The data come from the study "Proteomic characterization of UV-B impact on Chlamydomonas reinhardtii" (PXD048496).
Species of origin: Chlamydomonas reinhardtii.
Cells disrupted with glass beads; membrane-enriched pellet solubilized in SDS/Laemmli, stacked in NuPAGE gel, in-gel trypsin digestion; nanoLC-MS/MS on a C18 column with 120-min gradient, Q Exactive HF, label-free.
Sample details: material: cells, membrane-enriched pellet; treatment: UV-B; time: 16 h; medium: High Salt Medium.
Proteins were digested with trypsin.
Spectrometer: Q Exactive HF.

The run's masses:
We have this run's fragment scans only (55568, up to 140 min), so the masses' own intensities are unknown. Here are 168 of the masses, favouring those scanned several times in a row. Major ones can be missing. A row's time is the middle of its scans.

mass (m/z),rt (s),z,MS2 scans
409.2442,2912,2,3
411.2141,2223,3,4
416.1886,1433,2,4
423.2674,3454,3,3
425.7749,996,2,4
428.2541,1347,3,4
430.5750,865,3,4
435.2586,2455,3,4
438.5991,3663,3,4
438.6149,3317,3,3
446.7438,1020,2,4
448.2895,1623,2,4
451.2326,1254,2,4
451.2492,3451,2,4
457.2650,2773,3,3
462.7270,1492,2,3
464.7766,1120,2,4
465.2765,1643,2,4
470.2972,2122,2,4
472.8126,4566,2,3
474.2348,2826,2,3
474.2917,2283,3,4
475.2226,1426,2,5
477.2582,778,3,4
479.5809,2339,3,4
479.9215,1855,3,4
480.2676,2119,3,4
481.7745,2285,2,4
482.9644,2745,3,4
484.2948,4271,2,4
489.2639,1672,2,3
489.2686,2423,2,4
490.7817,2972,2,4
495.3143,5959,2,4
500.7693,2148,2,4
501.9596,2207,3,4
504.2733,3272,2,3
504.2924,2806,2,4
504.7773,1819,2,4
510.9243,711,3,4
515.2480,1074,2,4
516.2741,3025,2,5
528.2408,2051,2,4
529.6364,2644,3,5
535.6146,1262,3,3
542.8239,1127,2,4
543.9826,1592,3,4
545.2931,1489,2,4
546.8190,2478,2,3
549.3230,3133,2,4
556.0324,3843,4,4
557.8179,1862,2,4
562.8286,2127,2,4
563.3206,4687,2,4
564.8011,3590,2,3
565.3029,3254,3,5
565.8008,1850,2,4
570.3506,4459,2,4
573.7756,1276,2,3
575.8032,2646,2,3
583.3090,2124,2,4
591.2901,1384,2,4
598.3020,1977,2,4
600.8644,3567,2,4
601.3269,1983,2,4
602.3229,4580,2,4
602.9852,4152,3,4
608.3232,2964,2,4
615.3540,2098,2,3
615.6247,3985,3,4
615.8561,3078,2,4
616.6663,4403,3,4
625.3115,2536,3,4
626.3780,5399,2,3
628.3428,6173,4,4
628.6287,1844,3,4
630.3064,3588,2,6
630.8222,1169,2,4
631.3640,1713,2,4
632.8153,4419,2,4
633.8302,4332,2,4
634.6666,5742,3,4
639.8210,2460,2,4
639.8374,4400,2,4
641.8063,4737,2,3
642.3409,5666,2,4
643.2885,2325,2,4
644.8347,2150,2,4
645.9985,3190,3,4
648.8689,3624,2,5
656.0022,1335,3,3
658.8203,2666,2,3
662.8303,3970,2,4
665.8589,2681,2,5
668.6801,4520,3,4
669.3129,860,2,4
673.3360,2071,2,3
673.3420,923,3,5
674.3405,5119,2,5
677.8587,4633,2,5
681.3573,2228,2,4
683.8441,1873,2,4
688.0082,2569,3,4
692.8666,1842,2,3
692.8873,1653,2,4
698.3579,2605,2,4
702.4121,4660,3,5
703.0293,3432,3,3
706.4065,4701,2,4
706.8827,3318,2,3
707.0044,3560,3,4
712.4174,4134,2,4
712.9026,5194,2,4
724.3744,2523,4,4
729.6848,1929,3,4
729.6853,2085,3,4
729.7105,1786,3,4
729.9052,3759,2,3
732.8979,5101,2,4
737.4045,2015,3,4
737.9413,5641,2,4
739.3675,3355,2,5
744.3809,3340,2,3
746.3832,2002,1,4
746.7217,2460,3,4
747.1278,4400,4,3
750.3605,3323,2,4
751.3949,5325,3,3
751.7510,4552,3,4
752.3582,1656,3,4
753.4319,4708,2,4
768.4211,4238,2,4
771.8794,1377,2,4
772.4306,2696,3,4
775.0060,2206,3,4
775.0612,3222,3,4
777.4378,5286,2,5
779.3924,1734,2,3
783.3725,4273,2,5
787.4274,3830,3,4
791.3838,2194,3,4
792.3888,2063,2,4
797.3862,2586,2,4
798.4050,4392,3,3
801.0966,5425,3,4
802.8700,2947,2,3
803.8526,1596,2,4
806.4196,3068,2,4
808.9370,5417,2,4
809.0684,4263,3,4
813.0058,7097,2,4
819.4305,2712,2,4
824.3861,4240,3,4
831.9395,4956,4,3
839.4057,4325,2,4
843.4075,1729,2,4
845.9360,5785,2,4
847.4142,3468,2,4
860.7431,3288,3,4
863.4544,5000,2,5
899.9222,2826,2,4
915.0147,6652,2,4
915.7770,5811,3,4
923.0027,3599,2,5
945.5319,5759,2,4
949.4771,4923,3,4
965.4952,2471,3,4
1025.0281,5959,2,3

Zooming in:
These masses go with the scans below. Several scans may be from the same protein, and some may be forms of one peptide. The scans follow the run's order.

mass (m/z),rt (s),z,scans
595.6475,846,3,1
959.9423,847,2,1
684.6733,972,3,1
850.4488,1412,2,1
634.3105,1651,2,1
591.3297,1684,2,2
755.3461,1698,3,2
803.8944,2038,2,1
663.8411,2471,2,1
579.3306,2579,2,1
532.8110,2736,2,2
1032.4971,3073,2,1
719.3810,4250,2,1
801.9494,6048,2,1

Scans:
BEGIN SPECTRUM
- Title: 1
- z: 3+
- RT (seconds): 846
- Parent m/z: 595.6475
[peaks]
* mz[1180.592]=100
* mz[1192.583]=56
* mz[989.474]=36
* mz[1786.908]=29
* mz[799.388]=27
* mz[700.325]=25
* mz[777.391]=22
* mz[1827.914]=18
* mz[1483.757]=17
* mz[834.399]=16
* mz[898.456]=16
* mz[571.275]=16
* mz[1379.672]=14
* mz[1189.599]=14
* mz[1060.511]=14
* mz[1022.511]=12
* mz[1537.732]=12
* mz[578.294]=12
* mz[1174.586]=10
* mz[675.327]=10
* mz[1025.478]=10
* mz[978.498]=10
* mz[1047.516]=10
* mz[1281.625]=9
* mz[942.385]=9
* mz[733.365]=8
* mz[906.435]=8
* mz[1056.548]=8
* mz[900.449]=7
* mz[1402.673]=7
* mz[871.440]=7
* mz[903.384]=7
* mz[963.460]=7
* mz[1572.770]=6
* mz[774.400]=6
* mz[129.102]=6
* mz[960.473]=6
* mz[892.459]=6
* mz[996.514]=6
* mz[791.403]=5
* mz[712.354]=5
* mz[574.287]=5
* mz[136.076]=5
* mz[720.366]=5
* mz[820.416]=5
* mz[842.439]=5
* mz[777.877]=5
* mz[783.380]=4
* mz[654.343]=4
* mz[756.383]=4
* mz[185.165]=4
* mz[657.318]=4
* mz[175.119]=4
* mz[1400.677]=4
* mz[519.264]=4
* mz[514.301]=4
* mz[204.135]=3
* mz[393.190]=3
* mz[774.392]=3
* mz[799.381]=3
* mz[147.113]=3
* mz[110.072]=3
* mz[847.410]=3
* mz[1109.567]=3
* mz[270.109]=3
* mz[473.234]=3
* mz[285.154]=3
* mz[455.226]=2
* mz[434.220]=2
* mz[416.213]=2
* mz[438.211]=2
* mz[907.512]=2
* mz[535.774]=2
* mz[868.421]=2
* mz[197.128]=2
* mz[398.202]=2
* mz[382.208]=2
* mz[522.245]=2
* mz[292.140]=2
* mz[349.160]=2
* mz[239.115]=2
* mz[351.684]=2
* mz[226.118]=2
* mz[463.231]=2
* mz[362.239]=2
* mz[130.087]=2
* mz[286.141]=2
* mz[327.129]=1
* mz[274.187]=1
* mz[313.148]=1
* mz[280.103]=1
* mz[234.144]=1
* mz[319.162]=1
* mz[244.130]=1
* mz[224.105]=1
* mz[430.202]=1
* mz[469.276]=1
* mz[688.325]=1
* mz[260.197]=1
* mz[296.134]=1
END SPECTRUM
Likeliest peptide: VLPGHTPGQVVEHMQR
Est. probability: 99%
From: Peptidase M20 dimerisation domain-containing protein (CHLRE_12g508500v5, A8IKB4)
Annotation: 110.07 immonium H, 175.12 y1, 185.17 a2, 285.15 internal GQV, 286.14 y4++, 292.14 internal PGH, 296.13 internal GHT, 382.21 internal PGQV, 393.19 internal PGHT, 434.22 y3, 571.28 y4, 700.33 y5, 733.37 b14-NH3++, 777.88 y14-H2O++, 799.39 y6, 898.46 y7, 1180.59 y10, 1281.63 y11, 1400.68 y12-H2O, 1572.77 y14

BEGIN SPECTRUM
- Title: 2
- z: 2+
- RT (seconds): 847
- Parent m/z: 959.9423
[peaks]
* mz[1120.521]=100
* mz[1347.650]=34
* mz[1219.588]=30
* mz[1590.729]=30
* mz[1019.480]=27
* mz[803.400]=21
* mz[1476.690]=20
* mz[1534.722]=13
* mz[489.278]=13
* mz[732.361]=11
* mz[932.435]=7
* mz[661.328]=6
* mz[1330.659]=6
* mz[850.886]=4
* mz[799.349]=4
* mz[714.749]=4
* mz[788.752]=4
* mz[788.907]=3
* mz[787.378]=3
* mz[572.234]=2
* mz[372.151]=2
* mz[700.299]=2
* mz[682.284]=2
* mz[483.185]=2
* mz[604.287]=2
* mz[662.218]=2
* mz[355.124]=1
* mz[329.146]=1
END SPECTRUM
Likeliest peptide: AEQGGEQVTSEAAGDSGLGR
Est. probability: 99%
From: COX assembly mitochondrial protein (CHLRE_16g682587v5, A8JA98)
Annotation: 329.15 b3, 372.15 internal EQGG, 489.28 y5, 572.23 b6, 661.33 y7, 682.28 b7-H2O, 700.30 b7, 732.36 y8, 799.35 b8, 803.40 y9, 850.89 y18-H2O++, 932.44 y10, 1019.48 y11, 1120.52 y12, 1219.59 y13, 1347.65 y14, 1476.69 y15, 1590.73 y17

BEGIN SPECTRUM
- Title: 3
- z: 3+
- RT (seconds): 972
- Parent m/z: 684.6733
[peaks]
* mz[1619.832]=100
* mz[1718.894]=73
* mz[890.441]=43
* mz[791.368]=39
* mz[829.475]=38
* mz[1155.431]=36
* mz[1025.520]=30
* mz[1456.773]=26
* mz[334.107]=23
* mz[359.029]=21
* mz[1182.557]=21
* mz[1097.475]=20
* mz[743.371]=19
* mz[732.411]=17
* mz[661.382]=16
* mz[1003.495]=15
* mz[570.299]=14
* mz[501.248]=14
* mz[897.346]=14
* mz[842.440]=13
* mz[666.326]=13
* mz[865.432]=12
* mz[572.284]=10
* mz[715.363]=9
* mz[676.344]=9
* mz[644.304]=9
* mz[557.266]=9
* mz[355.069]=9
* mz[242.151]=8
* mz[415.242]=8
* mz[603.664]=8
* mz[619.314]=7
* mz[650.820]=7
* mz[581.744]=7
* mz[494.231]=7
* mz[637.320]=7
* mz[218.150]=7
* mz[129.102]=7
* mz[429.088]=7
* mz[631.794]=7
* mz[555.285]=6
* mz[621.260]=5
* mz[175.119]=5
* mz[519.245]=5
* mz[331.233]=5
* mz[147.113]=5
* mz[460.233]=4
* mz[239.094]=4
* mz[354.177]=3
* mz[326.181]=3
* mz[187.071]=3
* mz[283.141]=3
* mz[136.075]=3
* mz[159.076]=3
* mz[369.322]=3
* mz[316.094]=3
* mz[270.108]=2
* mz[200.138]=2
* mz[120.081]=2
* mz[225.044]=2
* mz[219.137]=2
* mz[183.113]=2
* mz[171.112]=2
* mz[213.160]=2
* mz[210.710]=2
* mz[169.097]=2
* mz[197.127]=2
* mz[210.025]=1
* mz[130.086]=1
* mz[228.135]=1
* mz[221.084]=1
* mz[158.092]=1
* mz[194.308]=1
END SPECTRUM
Likeliest peptide: DAM(ox)VYARPTSDPAATSAIAK
Est. probability: 99%
From: Uncharacterized protein (CHLRE_03g195200v5, A8IWN6)
Annotation: 129.10 y1-H2O, 130.09 y1-NH3, 136.08 immonium Y, 147.11 y1, 159.08 a2, 187.07 b2, 200.14 y2-H2O, 218.15 y2, 270.11 b3-CH4SO, 316.09 b3-H2O, 331.23 y3, 334.11 b3, 415.24 y9++, 661.38 y7, 829.48 y9, 1456.77 y15, 1619.83 y16, 1718.89 y17

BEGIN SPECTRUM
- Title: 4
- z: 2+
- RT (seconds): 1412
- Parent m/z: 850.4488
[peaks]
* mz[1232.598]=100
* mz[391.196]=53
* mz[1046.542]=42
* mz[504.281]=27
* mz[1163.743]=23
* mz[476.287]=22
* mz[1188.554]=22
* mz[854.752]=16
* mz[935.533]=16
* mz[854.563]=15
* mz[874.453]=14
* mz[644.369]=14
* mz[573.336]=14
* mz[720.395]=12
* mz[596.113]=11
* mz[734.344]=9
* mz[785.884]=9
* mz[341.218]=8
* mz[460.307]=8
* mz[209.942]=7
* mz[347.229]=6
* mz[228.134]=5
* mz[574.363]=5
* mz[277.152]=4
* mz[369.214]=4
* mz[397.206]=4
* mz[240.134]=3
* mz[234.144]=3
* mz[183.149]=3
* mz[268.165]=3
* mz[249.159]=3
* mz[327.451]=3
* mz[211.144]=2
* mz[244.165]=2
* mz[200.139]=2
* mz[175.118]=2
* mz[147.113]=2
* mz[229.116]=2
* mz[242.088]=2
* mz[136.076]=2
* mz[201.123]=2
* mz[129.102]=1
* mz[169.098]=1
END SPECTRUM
Likeliest peptide: GTVPLGETATEAGLQQK
Est. probability: 90%
From: Xrn1 N-terminal domain-containing protein (CHLRE_03g152100v5, A0A2K3DVR7)
Annotation: 129.10 y1-H2O, 147.11 y1, 240.13 b3-H2O, 268.17 internal PLG, 397.21 internal PLGE, 573.34 y5, 644.37 y6, 874.45 y8, 1046.54 y10, 1232.60 y12

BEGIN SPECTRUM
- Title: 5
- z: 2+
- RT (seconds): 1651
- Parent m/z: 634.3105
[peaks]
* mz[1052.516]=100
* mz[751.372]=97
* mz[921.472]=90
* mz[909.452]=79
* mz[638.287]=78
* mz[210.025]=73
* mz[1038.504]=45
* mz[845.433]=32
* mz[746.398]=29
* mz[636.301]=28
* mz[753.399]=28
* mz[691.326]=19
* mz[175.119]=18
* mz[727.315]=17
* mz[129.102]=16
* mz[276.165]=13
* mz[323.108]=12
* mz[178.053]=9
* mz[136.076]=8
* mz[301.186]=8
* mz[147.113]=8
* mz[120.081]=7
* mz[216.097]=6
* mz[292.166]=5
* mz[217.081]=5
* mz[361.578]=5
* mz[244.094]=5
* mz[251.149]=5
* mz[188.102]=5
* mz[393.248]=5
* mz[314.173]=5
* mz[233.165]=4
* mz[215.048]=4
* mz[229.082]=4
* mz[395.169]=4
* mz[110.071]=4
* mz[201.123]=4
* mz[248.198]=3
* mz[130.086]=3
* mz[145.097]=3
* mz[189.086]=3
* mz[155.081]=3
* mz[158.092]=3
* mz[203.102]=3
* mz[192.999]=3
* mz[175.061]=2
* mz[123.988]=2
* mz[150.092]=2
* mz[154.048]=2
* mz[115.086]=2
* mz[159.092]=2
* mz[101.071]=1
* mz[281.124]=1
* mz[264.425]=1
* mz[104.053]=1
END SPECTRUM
Likeliest peptide: NTMGLIGGEGYR
Est. probability: 90%
From: Uncharacterized protein (CHLRE_03g195200v5, A8IWN6)
Annotation: 104.05 immonium M, 136.08 immonium Y, 158.09 y1-NH3, 175.12 y1, 188.10 a2, 216.10 b2, 244.09 internal GGE, 638.29 y6, 751.37 y7, 921.47 y9, 1052.52 y10

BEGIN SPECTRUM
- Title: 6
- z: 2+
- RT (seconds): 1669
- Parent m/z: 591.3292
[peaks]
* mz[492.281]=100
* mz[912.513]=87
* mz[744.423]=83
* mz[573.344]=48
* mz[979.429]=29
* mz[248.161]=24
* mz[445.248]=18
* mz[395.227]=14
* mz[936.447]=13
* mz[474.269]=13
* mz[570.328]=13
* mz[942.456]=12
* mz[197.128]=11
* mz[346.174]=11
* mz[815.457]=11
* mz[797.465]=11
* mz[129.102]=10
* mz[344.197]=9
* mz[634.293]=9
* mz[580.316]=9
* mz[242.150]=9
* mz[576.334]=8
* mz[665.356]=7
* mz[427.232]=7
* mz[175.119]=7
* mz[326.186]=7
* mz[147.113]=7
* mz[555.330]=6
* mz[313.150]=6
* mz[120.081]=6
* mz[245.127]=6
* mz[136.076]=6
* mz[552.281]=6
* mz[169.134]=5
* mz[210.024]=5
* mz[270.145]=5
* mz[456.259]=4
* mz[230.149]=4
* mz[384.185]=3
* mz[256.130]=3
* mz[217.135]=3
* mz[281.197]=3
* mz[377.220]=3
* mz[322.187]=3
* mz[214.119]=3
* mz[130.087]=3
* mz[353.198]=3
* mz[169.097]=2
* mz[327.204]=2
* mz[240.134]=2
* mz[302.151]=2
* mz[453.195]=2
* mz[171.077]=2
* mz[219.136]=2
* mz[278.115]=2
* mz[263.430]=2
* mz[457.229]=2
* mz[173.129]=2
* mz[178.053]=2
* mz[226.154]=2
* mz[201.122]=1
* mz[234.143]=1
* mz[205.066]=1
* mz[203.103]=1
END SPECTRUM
Likeliest peptide: (ac)-AGVPAPASQLTK
Est. probability: 99%
From: Phototropin (PHOT, Q8LPD9)
Annotation: 129.10 y1-H2O, 130.09 y1-NH3, 147.11 y1, 171.08 b2, 230.15 y2-H2O, 240.13 internal APA, 242.15 a3, 248.16 y2, 256.13 internal PAS, 270.15 b3, 384.19 internal PASQ, 552.28 internal PAPASQ, 576.33 y5, 744.42 y7, 815.46 y8, 912.51 y9

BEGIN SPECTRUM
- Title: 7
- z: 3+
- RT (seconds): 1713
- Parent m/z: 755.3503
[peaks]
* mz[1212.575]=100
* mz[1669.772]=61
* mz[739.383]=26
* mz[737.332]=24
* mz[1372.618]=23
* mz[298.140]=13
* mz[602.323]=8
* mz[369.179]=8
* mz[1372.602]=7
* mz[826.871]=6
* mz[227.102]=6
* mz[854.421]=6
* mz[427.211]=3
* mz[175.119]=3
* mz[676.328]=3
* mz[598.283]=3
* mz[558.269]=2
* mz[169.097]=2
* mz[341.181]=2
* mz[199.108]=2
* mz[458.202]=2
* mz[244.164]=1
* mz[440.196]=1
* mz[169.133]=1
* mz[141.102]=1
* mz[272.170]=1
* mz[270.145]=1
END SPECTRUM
Likeliest peptide: APEAPEPVTC(cam)PNFDHGAALDR
Est. probability: 99%
From: Peptidase M20 dimerisation domain-containing protein (CHLRE_12g508500v5, A8IKB4)
Annotation: 141.10 a2, 169.10 b2, 175.12 y1, 199.11 internal PE-CO, 227.10 internal PE, 270.15 a3, 298.14 b3, 341.18 a4, 369.18 b4, 558.27 y10++, 598.28 y11-NH3++, 602.32 y6, 737.33 y13++, 739.38 y7, 826.87 y15-NH3++, 854.42 y8, 1212.58 y11, 1372.60 y12, 1669.77 y15

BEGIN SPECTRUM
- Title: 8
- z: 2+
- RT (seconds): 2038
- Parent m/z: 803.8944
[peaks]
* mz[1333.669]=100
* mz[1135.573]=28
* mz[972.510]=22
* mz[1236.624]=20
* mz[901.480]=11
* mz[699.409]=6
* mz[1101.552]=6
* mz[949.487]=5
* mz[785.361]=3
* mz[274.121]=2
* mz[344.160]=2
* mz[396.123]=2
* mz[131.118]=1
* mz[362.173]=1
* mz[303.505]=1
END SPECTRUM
Likeliest peptide: LC(cam)PTYASDINSPLR
Est. probability: 90%
From: Inositol hexakisphosphate and diphosphoinositol-pentakisphosphate kinase (CHLRE_03g185500v5, A0A2K3DY21)
Annotation: 274.12 b2, 344.16 internal PTY-H2O, 362.17 internal PTY, 699.41 y6, 901.48 y8, 972.51 y9, 1135.57 y10, 1236.62 y11, 1333.67 y12

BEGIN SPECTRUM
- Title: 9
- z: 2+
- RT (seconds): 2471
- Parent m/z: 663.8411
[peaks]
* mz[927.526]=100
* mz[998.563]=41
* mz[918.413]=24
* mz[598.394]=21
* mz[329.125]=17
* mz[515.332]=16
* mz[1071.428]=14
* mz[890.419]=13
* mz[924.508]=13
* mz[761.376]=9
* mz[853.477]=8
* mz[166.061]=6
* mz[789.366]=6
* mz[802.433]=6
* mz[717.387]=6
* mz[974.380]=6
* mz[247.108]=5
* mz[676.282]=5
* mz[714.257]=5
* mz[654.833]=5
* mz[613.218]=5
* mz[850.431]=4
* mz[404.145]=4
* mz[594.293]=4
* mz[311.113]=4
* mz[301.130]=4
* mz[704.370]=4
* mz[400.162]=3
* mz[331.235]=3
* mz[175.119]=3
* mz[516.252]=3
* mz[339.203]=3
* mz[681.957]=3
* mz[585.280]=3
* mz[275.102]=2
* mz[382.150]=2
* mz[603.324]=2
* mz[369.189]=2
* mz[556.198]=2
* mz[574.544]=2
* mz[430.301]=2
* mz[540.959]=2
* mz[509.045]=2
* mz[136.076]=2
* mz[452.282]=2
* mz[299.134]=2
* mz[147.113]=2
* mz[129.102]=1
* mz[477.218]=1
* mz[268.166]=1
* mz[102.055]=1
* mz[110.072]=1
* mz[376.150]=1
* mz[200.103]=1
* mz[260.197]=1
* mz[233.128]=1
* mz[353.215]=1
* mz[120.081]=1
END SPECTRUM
Likeliest peptide: (fo)-HYAPLSDGGILR
Est. probability: 85%
From: Peptidase M20 dimerisation domain-containing protein (CHLRE_12g508500v5, A8IKB4)
Annotation: 110.07 immonium H, 136.08 immonium Y, 166.06 b1, 175.12 y1, 301.13 a2, 311.11 b2-H2O, 329.13 b2, 382.15 b3-H2O, 400.16 b3, 515.33 y5, 654.83 precursor-H2O++, 717.39 y7, 927.53 y9, 998.56 y10

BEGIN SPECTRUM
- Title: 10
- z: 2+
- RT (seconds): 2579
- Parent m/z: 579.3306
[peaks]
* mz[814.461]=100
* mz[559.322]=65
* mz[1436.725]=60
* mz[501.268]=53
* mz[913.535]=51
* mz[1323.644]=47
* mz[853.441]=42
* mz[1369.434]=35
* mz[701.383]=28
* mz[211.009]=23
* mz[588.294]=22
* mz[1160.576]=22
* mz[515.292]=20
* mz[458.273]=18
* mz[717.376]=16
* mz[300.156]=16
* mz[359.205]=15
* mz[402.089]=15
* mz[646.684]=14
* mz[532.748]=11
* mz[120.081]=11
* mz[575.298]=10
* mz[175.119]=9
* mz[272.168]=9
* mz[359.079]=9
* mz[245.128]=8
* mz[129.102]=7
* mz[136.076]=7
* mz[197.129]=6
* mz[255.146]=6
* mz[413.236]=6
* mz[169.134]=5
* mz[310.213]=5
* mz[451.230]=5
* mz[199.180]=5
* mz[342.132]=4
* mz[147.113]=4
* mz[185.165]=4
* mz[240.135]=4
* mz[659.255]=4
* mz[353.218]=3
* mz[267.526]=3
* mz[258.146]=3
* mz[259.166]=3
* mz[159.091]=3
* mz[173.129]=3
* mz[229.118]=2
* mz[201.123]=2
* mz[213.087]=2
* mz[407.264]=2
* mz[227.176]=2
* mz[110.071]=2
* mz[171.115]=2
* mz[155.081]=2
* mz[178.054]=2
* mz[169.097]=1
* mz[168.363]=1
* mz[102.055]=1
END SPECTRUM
Likeliest peptide: FPVLLSPQEK
Est. probability: 99%
From: Inositol hexakisphosphate and diphosphoinositol-pentakisphosphate kinase (CHLRE_03g185500v5, A0A2K3DY21)
Annotation: 102.06 immonium E, 120.08 immonium F, 129.10 y1-H2O, 147.11 y1, 245.13 b2, 258.15 y2-H2O, 310.21 internal PVL, 501.27 y4, 588.29 y5, 701.38 y6, 814.46 y7, 913.54 y8

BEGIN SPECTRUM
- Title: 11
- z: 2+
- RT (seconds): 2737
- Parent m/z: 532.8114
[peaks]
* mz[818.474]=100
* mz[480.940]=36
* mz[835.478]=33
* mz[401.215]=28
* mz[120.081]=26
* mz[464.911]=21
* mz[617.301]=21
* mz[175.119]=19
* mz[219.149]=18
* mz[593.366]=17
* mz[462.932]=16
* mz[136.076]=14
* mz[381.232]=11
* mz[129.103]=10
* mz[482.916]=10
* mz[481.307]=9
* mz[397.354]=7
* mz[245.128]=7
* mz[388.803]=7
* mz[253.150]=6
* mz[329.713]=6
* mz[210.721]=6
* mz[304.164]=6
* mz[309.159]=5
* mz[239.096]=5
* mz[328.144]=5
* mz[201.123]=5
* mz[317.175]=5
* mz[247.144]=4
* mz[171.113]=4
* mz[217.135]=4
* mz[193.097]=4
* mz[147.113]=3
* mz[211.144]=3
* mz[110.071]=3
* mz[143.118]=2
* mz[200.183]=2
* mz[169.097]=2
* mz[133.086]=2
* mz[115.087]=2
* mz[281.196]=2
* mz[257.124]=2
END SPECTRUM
Likeliest peptide: FVGPALGLYK
Est. probability: 95%
From: Uncharacterized protein (CHLRE_05g245102v5, A0A2K3DS83)
Annotation: 120.08 immonium F, 129.10 y1-H2O, 136.08 immonium Y, 143.12 internal LG-CO, 147.11 y1, 169.10 internal PA, 171.11 internal LG, 219.15 a2, 247.14 b2, 304.16 b3, 381.23 y7++, 401.22 b4, 593.37 y5, 818.47 y8

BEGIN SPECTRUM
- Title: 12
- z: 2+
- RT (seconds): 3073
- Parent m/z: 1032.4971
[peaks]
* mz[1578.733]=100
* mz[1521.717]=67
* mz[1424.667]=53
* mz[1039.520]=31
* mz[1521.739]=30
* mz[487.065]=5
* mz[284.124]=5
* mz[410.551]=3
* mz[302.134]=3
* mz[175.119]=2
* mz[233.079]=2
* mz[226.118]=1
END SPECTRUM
Likeliest peptide: ATEIAGPPQC(cam)PNEFLTYR
Est. probability: 90%
From: MPN domain-containing protein (CHLRE_01g016050v5, A0A2K3E5Q8)
Annotation: 175.12 y1, 226.12 internal PQ, 284.12 b3-H2O, 302.13 b3, 1039.52 y8, 1424.67 y11, 1521.72 y12, 1578.73 y13

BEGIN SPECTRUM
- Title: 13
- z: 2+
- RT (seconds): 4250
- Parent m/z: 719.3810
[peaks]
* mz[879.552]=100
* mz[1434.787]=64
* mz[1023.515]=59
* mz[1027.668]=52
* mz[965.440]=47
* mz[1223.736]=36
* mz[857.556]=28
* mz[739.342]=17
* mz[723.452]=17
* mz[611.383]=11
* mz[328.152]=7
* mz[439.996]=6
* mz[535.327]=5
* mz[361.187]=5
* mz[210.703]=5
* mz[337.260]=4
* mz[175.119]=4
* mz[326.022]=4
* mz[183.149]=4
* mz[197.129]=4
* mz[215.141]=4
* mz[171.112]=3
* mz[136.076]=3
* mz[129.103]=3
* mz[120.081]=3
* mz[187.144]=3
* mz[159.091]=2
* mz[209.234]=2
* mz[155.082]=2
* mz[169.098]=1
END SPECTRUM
Likeliest peptide: unassigned

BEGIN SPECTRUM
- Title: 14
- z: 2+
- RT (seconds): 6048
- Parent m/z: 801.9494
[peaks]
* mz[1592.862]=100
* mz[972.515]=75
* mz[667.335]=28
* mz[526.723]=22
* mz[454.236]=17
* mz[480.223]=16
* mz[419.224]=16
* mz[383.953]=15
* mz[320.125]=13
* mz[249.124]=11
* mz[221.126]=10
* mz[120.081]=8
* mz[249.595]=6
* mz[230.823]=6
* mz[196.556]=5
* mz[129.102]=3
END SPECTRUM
Likeliest peptide: TFVAVLGPLQDIMAK
Est. probability: 60%
From: cGMP-dependent protein kinase (CHLRE_12g493250v5, A8JDQ7), if the peptide is right
Annotation: 120.08 immonium F, 129.10 y1-H2O, 221.13 a2, 249.12 b2, 419.22 b4, 972.52 y9

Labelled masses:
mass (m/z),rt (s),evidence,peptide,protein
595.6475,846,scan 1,VLPGHTPGQVVEHMQR,Peptidase M20 dimerisation domain-containing protein (A8IKB4)
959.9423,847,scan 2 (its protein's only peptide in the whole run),AEQGGEQVTSEAAGDSGLGR,COX assembly mitochondrial protein (A8JA98) (rests on one peptide)
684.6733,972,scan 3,DAM(ox)VYARPTSDPAATSAIAK,Uncharacterized protein (A8IWN6)
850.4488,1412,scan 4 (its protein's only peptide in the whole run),GTVPLGETATEAGLQQK,Xrn1 N-terminal domain-containing protein (A0A2K3DVR7) (rests on one peptide)
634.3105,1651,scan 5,NTMGLIGGEGYR,Uncharacterized protein (A8IWN6)
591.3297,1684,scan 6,(ac)-AGVPAPASQLTK,PHOT
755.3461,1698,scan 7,APEAPEPVTC(cam)PNFDHGAALDR,Peptidase M20 dimerisation domain-containing protein (A8IKB4)
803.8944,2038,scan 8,LC(cam)PTYASDINSPLR,Inositol hexakisphosphate and diphosphoinositol-pentakisphosphate kinase (A0A2K3DY21)
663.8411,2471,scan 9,(fo)-HYAPLSDGGILR,Peptidase M20 dimerisation domain-containing protein (A8IKB4)
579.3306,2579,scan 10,FPVLLSPQEK,Inositol hexakisphosphate and diphosphoinositol-pentakisphosphate kinase (A0A2K3DY21)
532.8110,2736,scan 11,FVGPALGLYK,Uncharacterized protein (A0A2K3DS83)
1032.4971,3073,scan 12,ATEIAGPPQC(cam)PNEFLTYR,MPN domain-containing protein (A0A2K3E5Q8)
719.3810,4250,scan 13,no label,-
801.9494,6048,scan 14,TFVAVLGPLQDIMAK (uncertain),"cGMP-dependent protein kinase (A8JDQ7), if the peptide is right"

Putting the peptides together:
- Scans 1, 7 and 9: 3 peptides of Peptidase M20 dimerisation domain-containing protein (CHLRE_12g508500v5, A8IKB4). These scans cover residues 33-53, 381-396 and 466-477 of its 537 residues.
- Scans 3 and 5: 2 peptides of Uncharacterized protein (CHLRE_03g195200v5, A8IWN6). These scans cover residues 102-113 and 234-253 of its 361 residues.
- Scans 8 and 10: 2 peptides of Inositol hexakisphosphate and diphosphoinositol-pentakisphosphate kinase (CHLRE_03g185500v5, A0A2K3DY21). These scans cover residues 265-274 and 1271-1284 of its 1583 residues.